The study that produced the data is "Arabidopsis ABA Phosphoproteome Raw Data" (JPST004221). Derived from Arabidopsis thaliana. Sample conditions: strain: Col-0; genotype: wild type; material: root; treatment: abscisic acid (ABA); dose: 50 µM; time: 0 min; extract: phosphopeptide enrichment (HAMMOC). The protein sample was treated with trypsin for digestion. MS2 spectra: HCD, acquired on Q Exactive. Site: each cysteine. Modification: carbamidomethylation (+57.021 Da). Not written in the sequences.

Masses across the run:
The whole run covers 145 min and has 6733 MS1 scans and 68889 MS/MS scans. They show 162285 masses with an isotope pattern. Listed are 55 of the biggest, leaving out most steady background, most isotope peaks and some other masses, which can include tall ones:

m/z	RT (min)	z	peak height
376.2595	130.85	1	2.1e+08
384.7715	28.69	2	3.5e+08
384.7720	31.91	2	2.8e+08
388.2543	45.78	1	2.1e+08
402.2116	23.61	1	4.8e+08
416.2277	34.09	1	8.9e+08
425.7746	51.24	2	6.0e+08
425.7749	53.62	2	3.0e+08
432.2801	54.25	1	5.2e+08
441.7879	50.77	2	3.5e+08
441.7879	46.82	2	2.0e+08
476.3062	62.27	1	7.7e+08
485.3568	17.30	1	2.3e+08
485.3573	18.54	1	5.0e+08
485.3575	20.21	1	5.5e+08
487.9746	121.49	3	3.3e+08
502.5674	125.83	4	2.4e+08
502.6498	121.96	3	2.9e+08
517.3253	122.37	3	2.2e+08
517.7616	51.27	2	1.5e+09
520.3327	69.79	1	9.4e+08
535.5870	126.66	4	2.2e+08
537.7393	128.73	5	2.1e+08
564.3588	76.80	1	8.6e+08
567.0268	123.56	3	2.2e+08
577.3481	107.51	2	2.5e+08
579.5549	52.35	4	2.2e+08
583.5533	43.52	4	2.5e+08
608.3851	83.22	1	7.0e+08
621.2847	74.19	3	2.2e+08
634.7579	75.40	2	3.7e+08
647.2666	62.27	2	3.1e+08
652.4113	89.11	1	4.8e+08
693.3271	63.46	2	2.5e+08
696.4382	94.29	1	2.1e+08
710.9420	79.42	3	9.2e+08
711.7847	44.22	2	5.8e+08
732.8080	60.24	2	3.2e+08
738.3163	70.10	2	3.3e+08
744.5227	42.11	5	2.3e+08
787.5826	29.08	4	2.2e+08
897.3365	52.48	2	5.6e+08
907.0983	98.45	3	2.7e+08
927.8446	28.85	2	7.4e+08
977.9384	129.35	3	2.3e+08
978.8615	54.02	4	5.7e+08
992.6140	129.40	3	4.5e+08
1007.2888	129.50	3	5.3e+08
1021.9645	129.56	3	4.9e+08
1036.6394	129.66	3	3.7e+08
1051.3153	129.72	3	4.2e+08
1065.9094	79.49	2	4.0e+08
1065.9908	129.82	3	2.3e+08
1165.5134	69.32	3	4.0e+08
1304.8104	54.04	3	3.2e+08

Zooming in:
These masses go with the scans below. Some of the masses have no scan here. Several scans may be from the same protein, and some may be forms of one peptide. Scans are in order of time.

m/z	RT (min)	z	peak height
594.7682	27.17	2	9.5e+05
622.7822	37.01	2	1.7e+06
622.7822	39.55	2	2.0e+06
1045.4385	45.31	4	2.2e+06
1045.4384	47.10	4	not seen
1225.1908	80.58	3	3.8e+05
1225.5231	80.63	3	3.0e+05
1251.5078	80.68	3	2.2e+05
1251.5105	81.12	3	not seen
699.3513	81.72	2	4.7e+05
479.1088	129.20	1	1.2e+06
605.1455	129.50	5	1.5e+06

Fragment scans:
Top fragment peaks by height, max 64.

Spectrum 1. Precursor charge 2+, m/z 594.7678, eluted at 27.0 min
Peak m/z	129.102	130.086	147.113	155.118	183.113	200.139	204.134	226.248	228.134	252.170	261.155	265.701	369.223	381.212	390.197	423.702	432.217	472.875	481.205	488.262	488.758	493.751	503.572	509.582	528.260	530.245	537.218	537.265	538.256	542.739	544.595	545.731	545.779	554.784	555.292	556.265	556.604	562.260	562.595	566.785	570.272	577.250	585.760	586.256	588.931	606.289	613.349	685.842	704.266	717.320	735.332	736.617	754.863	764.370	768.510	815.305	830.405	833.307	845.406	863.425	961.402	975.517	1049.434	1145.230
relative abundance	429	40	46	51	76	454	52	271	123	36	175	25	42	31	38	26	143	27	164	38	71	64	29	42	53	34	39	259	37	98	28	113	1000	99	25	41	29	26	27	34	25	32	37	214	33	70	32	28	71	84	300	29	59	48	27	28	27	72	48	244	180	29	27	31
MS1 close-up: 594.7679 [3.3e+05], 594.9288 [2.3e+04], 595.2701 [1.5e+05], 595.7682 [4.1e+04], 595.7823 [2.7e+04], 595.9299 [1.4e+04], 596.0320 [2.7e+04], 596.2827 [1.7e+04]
ID: NLKES[Phospho]FEGGK 99%
Identified fragments:
m/z 147.11: y1
m/z 204.13: y2
m/z 261.16: y3
m/z 390.20: y4
m/z 537.27: y5
m/z 704.27: y6
m/z 833.31: y7
m/z 961.40: y8
m/z 481.21: y8²⁺
m/z 228.13: b2
m/z 129.10: y1-H2O
m/z 130.09: y1-NH3
m/z 606.29: y6-H3PO4
m/z 735.33: y7-H3PO4
m/z 863.43: y8-H3PO4
m/z 432.22: y8-H3PO4²⁺
m/z 488.76: y9-H3PO4²⁺
m/z 830.41: b7-H3PO4
m/z 200.14: a2
m/z 545.78: precursor-H3PO4²⁺
m/z 585.76: precursor-H2O²⁺
m/z 586.26: precursor-NH3²⁺

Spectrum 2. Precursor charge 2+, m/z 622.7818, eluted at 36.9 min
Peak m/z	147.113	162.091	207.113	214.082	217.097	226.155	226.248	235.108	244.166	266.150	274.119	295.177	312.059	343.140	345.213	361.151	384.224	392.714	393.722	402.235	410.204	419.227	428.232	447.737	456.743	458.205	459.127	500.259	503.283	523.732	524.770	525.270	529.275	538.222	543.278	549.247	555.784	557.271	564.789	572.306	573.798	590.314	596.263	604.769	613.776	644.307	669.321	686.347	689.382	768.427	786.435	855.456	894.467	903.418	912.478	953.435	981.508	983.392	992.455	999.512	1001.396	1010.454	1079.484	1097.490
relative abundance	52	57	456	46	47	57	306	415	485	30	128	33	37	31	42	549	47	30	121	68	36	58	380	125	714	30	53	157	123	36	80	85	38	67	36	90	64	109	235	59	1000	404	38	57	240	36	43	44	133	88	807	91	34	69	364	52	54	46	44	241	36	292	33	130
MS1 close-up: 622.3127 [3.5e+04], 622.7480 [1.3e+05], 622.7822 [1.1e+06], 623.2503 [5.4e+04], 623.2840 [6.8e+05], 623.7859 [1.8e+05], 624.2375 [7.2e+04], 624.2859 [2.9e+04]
ID: FSGS[Phospho]PVSTGTPK 99%
Identified fragments:
m/z 147.11: y1
m/z 244.17: y2
m/z 345.21: y3
m/z 402.24: y4
m/z 503.28: y5
m/z 590.31: y6
m/z 689.38: y7
m/z 786.44: y8
m/z 393.72: y8²⁺
m/z 953.44: y9
m/z 1010.45: y10
m/z 1097.49: y11
m/z 549.25: y11²⁺
m/z 235.11: b2
m/z 459.13: b4
m/z 1001.40: b10
m/z 226.16: y2-H2O
m/z 384.22: y4-H2O
m/z 572.31: y6-H2O
m/z 768.43: y8-H2O
m/z 855.46: y9-H3PO4
m/z 428.23: y9-H3PO4²⁺
m/z 912.48: y10-H3PO4
m/z 456.74: y10-H3PO4²⁺
m/z 999.51: y11-H3PO4
m/z 1079.48: y11-H2O
m/z 500.26: y11-H3PO4²⁺
m/z 217.10: b2-H2O
m/z 274.12: b3-H2O
m/z 361.15: b4-H3PO4
m/z 458.21: b5-H3PO4
m/z 557.27: b6-H3PO4
m/z 644.31: b7-H3PO4
m/z 903.42: b10-H3PO4
m/z 983.39: b10-H2O
m/z 207.11: a2
m/z 573.80: precursor-H3PO4²⁺
m/z 613.78: precursor-H2O²⁺
m/z 312.06: int SGS[Phospho]
m/z 543.28: int PVSTGT

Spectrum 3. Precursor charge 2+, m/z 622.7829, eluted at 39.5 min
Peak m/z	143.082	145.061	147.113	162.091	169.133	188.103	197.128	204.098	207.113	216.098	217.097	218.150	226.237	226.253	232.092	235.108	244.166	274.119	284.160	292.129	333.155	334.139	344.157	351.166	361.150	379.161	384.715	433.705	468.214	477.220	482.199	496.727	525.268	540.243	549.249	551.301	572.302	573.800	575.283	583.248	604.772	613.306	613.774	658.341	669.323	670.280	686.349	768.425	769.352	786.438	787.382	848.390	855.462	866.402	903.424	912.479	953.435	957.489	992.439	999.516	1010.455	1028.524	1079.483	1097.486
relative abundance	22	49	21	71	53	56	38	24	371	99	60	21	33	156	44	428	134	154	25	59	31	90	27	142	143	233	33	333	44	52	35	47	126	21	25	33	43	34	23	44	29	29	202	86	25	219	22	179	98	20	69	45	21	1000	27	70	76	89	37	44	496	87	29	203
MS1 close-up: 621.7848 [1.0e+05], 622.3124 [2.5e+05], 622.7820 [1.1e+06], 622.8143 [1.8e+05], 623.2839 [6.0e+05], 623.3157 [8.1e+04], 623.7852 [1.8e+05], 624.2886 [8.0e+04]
Same precursor as scan 2, but 3 min later. A modification may sit on another residue here, which would move the fragments between the two sites. Recurring here: scan 2's b2, y1, y2, y9, y10, y11 and y11²⁺.
ID: FSGSPVSTGT[Phospho]PK 95%
Identified fragments:
m/z 147.11: y1
m/z 244.17: y2
m/z 482.20: y4
m/z 583.25: y5
m/z 670.28: y6
m/z 769.35: y7
m/z 866.40: y8
m/z 433.71: y8²⁺
m/z 953.44: y9
m/z 477.22: y9²⁺
m/z 1010.46: y10
m/z 1097.49: y11
m/z 549.25: y11²⁺
m/z 235.11: b2
m/z 292.13: b3
m/z 379.16: b4
m/z 575.28: b6
m/z 572.30: y6-H3PO4
m/z 768.43: y8-H3PO4
m/z 848.39: y8-H2O
m/z 384.72: y8-H3PO4²⁺
m/z 855.46: y9-H3PO4
m/z 468.21: y9-H2O²⁺
m/z 912.48: y10-H3PO4
m/z 992.44: y10-H2O
m/z 496.73: y10-H2O²⁺
m/z 999.52: y11-H3PO4
m/z 1079.48: y11-H2O
m/z 540.24: y11-H2O²⁺
m/z 217.10: b2-H2O
m/z 274.12: b3-H2O
m/z 361.15: b4-H2O
m/z 903.42: b10-H3PO4
m/z 207.11: a2
m/z 351.17: a4
m/z 613.77: precursor-H2O²⁺
m/z 145.06: int SG
m/z 169.13: int PV-CO
m/z 197.13: int PV
m/z 232.09: int SGS
m/z 284.16: int SPV

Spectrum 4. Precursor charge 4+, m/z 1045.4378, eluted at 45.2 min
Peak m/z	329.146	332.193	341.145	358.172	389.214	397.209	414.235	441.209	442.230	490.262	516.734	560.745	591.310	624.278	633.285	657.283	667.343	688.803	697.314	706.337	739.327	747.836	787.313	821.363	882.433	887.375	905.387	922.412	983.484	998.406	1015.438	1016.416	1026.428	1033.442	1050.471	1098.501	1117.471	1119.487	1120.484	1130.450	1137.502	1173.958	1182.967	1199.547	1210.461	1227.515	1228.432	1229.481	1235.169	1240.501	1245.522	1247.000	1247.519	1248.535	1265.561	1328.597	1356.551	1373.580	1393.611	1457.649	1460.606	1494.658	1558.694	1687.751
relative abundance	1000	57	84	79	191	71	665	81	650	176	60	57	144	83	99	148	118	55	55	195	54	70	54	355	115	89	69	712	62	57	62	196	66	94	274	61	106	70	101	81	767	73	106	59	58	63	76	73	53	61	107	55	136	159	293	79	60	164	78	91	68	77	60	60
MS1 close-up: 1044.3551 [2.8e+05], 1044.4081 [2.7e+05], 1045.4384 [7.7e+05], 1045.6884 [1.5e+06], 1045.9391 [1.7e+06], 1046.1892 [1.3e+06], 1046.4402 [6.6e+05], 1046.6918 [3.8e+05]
ID: VDNIPQSQTDTEETQQSQT[Phospho]DTEETQQSQTDDTTGNAK 40%; else VDNIPQSQTDTEETQQSQTDT[Phospho]EETQQSQTDDTTGNAK 35%; else VDNIPQSQTDTEETQQS[Phospho]QTDTEETQQSQTDDTTGNAK 25%
The fragments leave the site open.
Identified fragments (top candidate):
m/z 332.19: y3
m/z 389.21: y4
m/z 490.26: y5
m/z 591.31: y6
m/z 706.34: y7
m/z 821.36: y8
m/z 922.41: y9
m/z 1050.47: y10
m/z 1137.50: y11
m/z 1265.56: y12
m/z 633.29: y12²⁺
m/z 1393.61: y13
m/z 697.31: y13²⁺
m/z 1494.66: y14
m/z 747.84: y14²⁺
m/z 1182.97: y21²⁺
m/z 1247.00: y22²⁺
m/z 329.15: b3
m/z 442.23: b4
m/z 667.34: b6
m/z 882.43: b8
m/z 983.48: b9
m/z 1098.50: b10
m/z 1199.55: b11
m/z 1328.60: b12
m/z 1457.65: b13
m/z 1558.69: b14
m/z 905.39: y9-NH3
m/z 1033.44: y10-NH3
m/z 516.73: y10-H2O²⁺
m/z 1119.49: y11-H2O
m/z 1120.48: y11-NH3
m/z 560.75: y11-NH3²⁺
m/z 1248.54: y12-NH3
m/z 624.28: y12-H2O²⁺
m/z 688.80: y13-NH3²⁺
m/z 739.33: y14-NH3²⁺
m/z 1026.43: y19-H3PO4²⁺
m/z 1130.45: y20-H2O²⁺
m/z 1173.96: y21-H2O²⁺
m/z 414.24: a4
m/z 358.17: int TQQ
m/z 441.21: int PQSQ
m/z 657.28: int PQSQTD

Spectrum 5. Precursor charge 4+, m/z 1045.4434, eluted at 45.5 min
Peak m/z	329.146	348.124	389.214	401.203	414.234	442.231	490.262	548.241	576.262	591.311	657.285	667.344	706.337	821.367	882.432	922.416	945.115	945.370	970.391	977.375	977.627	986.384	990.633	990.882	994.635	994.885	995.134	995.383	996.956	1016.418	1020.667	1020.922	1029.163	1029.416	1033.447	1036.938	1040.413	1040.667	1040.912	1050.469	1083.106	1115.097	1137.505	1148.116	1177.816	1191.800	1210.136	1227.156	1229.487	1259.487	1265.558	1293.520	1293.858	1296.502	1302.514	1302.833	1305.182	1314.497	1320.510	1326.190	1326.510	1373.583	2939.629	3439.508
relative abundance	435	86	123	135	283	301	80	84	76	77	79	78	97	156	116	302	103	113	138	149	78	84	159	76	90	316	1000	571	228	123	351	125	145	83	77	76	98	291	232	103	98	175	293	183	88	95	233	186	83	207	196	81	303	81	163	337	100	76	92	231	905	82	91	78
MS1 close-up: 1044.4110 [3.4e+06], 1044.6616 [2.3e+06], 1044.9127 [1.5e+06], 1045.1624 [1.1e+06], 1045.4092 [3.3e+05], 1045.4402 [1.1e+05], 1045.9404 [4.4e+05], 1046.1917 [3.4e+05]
ID: VDNIPQSQTDTEETQQS[Phospho]QTDTEETQQSQTDDTTGNAK 25%; else VDNIPQSQTDT[Phospho]EETQQSQTDTEETQQSQTDDTTGNAK 10%; else VDNIPQSQTDTEET[Phospho]QQSQTDTEETQQSQTDDTTGNAK 10%; else VDNIPQSQTDTEETQQSQTDTEET[Phospho]QQSQTDDTTGNAK 10%
The fragments leave the site open.
Identified fragments (top candidate):
m/z 389.21: y4
m/z 490.26: y5
m/z 591.31: y6
m/z 706.34: y7
m/z 821.37: y8
m/z 922.42: y9
m/z 1050.47: y10
m/z 1137.51: y11
m/z 1265.56: y12
m/z 1020.67: y36⁴⁺
m/z 329.15: b3
m/z 442.23: b4
m/z 667.34: b6
m/z 882.43: b8
m/z 1033.45: y10-NH3
m/z 1302.51: y23-NH3²⁺
m/z 414.23: a4
m/z 657.29: int PQSQTD
m/z 1020.92: y36⁴⁺ isotope

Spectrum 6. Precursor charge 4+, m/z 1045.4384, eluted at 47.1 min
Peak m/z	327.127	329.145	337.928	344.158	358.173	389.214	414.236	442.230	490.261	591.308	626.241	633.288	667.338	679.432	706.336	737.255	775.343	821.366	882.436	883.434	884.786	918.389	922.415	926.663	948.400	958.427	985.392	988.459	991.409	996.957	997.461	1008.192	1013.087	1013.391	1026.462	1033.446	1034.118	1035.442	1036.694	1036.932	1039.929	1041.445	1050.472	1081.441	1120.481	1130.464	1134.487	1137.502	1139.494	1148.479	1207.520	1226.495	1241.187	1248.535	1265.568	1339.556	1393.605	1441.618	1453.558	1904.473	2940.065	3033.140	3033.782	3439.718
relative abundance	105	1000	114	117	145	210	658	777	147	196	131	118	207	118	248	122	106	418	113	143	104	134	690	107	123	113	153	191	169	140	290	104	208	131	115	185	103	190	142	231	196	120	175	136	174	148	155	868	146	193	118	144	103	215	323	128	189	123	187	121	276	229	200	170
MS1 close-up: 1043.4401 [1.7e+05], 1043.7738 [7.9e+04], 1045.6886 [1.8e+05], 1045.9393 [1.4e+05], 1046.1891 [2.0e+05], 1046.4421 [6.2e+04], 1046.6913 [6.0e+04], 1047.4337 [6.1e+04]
ID: VDNIPQSQTDTEETQQS[Phospho]QTDTEETQQSQTDDTTGNAK 25%; else VDNIPQSQTDTEET[Phospho]QQSQTDTEETQQSQTDDTTGNAK 25%; else VDNIPQSQTDT[Phospho]EETQQSQTDTEETQQSQTDDTTGNAK 20%; else VDNIPQSQT[Phospho]DTEETQQSQTDTEETQQSQTDDTTGNAK 10%
The fragments leave the site open.
Identified fragments (top candidate):
m/z 389.21: y4
m/z 490.26: y5
m/z 591.31: y6
m/z 706.34: y7
m/z 821.37: y8
m/z 922.42: y9
m/z 1050.47: y10
m/z 1137.50: y11
m/z 1265.57: y12
m/z 633.29: y12²⁺
m/z 1393.61: y13
m/z 1035.44: y19²⁺
m/z 329.15: b3
m/z 442.23: b4
m/z 667.34: b6
m/z 882.44: b8
m/z 1033.45: y10-NH3
m/z 1120.48: y11-NH3
m/z 1248.54: y12-NH3
m/z 918.39: y17-H2O²⁺
m/z 1441.62: y26-H3PO4²⁺
m/z 414.24: a4
m/z 344.16: int QSQ
m/z 358.17: int TQQ

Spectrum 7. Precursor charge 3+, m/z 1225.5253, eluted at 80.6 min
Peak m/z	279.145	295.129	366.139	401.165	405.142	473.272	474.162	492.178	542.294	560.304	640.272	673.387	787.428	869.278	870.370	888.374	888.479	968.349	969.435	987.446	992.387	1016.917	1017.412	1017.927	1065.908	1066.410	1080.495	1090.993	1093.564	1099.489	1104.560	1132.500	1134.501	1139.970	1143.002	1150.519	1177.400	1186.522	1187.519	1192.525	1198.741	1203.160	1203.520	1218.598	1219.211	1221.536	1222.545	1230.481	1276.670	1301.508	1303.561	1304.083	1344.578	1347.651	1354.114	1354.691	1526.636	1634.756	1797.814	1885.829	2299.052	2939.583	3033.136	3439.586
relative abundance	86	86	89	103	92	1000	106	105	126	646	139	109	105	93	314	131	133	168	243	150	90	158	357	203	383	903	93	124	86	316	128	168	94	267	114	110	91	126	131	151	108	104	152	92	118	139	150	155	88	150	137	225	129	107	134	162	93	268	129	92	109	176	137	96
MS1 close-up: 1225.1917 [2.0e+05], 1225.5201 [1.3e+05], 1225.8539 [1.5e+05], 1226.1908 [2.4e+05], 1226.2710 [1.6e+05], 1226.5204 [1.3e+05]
ID: M[Oxidation]EQS[Phospho]PEAVVYASSPSESYGTEENSETNLSPQTK selected as M+2 75%; else M[Oxidation]EQSPEAVVYASS[Phospho]PSESYGTEENSETNLSPQTK selected as M+2 10%; else M[Oxidation]EQSPEAVVY[Phospho]ASSPSESYGTEENSETNLSPQTK selected as M+2 10%
The fragments leave the site open.
Identified fragments (top candidate):
m/z 473.27: y4
m/z 560.30: y5
m/z 673.39: y6
m/z 787.43: y7
m/z 888.48: y8
m/z 1104.56: y10
m/z 1218.60: y11
m/z 1347.65: y12
m/z 1634.76: y15
m/z 1797.81: y16
m/z 1099.49: y20²⁺
m/z 1143.00: y21²⁺
m/z 1186.52: y22²⁺
m/z 1303.56: y24²⁺
m/z 405.14: b3
m/z 869.28: b7
m/z 968.35: b8
m/z 1230.48: b10
m/z 1301.51: b11
m/z 542.29: y5-H2O
m/z 1090.99: y20-NH3²⁺
m/z 1134.50: y21-NH3²⁺
m/z 1344.58: y25-NH3²⁺
m/z 474.16: b4-H3PO4
m/z 870.37: b8-H3PO4
m/z 969.44: b9-H3PO4
m/z 1132.50: b10-H3PO4
m/z 1203.52: b11-H3PO4
m/z 401.17: int SPSE

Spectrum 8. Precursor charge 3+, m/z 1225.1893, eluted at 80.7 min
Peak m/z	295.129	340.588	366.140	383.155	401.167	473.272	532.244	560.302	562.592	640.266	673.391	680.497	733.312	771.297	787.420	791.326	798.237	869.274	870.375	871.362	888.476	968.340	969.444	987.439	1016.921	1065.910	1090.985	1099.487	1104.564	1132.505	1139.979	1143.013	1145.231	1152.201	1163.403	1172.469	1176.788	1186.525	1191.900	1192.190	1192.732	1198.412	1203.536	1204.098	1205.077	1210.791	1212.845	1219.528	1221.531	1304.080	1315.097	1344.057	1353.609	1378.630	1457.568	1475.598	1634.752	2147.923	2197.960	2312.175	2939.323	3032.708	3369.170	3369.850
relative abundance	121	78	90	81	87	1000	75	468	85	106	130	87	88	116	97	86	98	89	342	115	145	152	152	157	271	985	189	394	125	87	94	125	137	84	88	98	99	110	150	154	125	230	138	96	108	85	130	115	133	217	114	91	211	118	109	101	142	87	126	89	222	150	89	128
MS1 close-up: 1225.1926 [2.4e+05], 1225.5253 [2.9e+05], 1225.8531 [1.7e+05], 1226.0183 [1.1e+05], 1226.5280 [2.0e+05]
ID: M[Oxidation]EQS[Phospho]PEAVVYASSPSESYGTEENSETNLSPQTK selected as M+1 90%
Identified fragments:
m/z 473.27: y4
m/z 560.30: y5
m/z 673.39: y6
m/z 787.42: y7
m/z 888.48: y8
m/z 1104.56: y10
m/z 1634.75: y15
m/z 2197.96: y20
m/z 1099.49: y20²⁺
m/z 1143.01: y21²⁺
m/z 1186.53: y22²⁺
m/z 798.24: b6
m/z 869.27: b7
m/z 968.34: b8
m/z 1475.60: b13
m/z 1090.99: y20-NH3²⁺
m/z 771.30: b7-H3PO4
m/z 870.38: b8-H3PO4
m/z 969.44: b9-H3PO4
m/z 1132.51: b10-H3PO4
m/z 1203.54: b11-H3PO4
m/z 1457.57: b13-H2O
m/z 1192.19: precursor-H3PO4³⁺
m/z 401.17: int SPSE

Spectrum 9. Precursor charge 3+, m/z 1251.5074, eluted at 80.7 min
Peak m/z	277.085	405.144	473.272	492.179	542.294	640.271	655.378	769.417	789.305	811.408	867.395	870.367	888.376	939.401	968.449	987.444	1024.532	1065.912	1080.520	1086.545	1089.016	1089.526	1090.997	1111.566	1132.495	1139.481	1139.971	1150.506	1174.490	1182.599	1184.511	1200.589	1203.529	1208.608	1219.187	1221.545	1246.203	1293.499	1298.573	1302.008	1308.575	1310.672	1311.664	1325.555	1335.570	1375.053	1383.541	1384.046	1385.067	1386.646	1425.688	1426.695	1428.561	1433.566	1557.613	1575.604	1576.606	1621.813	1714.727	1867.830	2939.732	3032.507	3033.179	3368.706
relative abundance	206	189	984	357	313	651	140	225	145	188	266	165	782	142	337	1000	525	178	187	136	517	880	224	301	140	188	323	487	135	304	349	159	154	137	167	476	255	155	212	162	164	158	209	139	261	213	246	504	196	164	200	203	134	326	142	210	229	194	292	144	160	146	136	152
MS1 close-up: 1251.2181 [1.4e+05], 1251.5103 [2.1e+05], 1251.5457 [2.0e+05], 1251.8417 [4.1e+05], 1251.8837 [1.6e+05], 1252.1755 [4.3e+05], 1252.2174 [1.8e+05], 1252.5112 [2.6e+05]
ID: M[Oxidation]EQSPEAVVYASS[Phospho]PSESYGTEENSETNLS[Phospho]PQTK 70%; else M[Oxidation]EQSPEAVVYASSPS[Phospho]ESYGTEENSETNLS[Phospho]PQTK 15%; else M[Oxidation]EQSPEAVVYASSPSES[Phospho]YGTEENSETNLS[Phospho]PQTK 10%
The fragments leave the site open.
Identified fragments (top candidate):
m/z 473.27: y4
m/z 640.27: y5
m/z 867.40: y7
m/z 968.45: y8
m/z 1184.51: y10
m/z 1298.57: y11
m/z 1714.73: y15
m/z 939.40: y16²⁺
m/z 1139.48: y20²⁺
m/z 1302.01: y23²⁺
m/z 1383.54: y24²⁺
m/z 277.09: b2
m/z 405.14: b3
m/z 492.18: b4
m/z 789.31: b7
m/z 888.38: b8
m/z 987.44: b9
m/z 1150.51: b10
m/z 1221.55: b11
m/z 1308.58: b12
m/z 542.29: y5-H3PO4
m/z 655.38: y6-H3PO4
m/z 769.42: y7-H3PO4
m/z 1086.55: y10-H3PO4
m/z 1200.59: y11-H3PO4
m/z 1293.50: y23-NH3²⁺
m/z 870.37: b8-H2O
m/z 1132.50: b10-H2O
m/z 1203.53: b11-H2O
m/z 1384.05: y24²⁺ isotope

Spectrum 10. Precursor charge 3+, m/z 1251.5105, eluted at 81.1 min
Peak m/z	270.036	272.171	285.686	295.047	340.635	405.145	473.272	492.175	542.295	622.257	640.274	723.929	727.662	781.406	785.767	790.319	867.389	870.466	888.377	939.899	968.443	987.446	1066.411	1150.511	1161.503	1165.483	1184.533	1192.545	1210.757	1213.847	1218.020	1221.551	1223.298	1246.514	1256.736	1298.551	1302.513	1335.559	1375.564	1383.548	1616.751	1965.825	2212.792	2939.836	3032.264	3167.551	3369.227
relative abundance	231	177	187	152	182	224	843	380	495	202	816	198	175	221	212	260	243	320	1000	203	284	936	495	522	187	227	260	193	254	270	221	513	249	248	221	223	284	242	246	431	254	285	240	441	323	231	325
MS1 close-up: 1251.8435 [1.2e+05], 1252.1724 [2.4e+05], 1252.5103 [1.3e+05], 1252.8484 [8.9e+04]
ID: M[Oxidation]EQSPEAVVYASS[Phospho]PSESYGTEENSETNLS[Phospho]PQTK 50%; else M[Oxidation]EQSPEAVVYASSPSES[Phospho]YGTEENSETNLS[Phospho]PQTK 15%; else M[Oxidation]EQSPEAVVYASSPS[Phospho]ESYGTEENSETNLS[Phospho]PQTK 15%
The fragments leave the site open.
Identified fragments (top candidate):
m/z 473.27: y4
m/z 640.27: y5
m/z 867.39: y7
m/z 968.44: y8
m/z 1184.53: y10
m/z 1298.55: y11
m/z 1383.55: y24²⁺
m/z 405.15: b3
m/z 492.18: b4
m/z 888.38: b8
m/z 987.45: b9
m/z 1150.51: b10
m/z 1221.55: b11
m/z 542.30: y5-H3PO4
m/z 622.26: y5-H2O
m/z 870.47: y8-H3PO4
m/z 1616.75: y15-H3PO4

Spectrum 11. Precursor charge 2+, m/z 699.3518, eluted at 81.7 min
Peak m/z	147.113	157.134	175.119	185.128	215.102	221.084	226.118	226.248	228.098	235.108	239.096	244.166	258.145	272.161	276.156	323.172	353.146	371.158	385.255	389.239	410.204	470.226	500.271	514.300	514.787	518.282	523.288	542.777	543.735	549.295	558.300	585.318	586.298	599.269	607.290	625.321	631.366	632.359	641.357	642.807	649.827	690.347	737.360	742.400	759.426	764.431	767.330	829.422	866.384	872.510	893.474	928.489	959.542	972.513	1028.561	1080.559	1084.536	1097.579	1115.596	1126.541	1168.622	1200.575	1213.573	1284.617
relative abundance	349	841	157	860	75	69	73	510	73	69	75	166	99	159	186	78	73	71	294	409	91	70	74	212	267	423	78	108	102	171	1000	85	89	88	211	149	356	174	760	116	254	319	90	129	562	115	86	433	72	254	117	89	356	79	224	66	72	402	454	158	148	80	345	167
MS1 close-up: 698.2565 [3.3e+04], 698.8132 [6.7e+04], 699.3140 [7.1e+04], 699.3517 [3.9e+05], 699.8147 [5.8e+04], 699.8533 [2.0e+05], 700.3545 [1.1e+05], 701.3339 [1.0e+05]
ID: LASS[Phospho]SLQLELEK 95%
Identified fragments:
m/z 147.11: y1
m/z 276.16: y2
m/z 389.24: y3
m/z 518.28: y4
m/z 631.37: y5
m/z 759.43: y6
m/z 872.51: y7
m/z 959.54: y8
m/z 1126.54: y9
m/z 1213.57: y10
m/z 607.29: y10²⁺
m/z 1284.62: y11
m/z 642.81: y11²⁺
m/z 185.13: b2
m/z 272.16: b3
m/z 767.33: b7
m/z 258.15: y2-H2O
m/z 500.27: y4-H2O
m/z 742.40: y6-NH3
m/z 1028.56: y9-H3PO4
m/z 514.79: y9-H3PO4²⁺
m/z 1115.60: y10-H3PO4
m/z 558.30: y10-H3PO4²⁺
m/z 157.13: a2
m/z 244.17: a3
m/z 690.35: precursor-H2O²⁺

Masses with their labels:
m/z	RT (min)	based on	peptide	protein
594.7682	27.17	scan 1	NLKES[Phospho]FEGGK	WEB1
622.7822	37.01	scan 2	FSGS[Phospho]PVSTGTPK	WEB1
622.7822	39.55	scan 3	FSGSPVSTGT[Phospho]PK	WEB1
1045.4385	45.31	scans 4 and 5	VDNIPQSQTDTEETQQSQT[Phospho]DTEETQQSQTDDTTGNAK (site uncertain)	WEB1
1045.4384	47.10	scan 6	VDNIPQSQTDTEETQQS[Phospho]QTDTEETQQSQTDDTTGNAK (site uncertain)	WEB1
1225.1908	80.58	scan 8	M[Oxidation]EQS[Phospho]PEAVVYASSPSESYGTEENSETNLSPQTK selected as M+1	WEB1
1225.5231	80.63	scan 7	M[Oxidation]EQS[Phospho]PEAVVYASSPSESYGTEENSETNLSPQTK selected as M+2 (site uncertain)	WEB1
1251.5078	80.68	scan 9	M[Oxidation]EQSPEAVVYASS[Phospho]PSESYGTEENSETNLS[Phospho]PQTK (site uncertain)	WEB1
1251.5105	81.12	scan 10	M[Oxidation]EQSPEAVVYASS[Phospho]PSESYGTEENSETNLS[Phospho]PQTK (only a guess)	WEB1, if the peptide is right
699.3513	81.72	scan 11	LASS[Phospho]SLQLELEK	WEB1
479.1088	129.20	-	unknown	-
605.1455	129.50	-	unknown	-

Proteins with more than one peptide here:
- Scans 1, 2, 3, 4, 6, 7, 8, 9 and 11: 5 peptides of Protein WEAK CHLOROPLAST MOVEMENT UNDER BLUE LIGHT 1 (WEB1, O48724). These scans cover residues 41-77, 145-156, 488-499 and 740-782 of its 807 residues. Scans 5 and 10 may belong here too.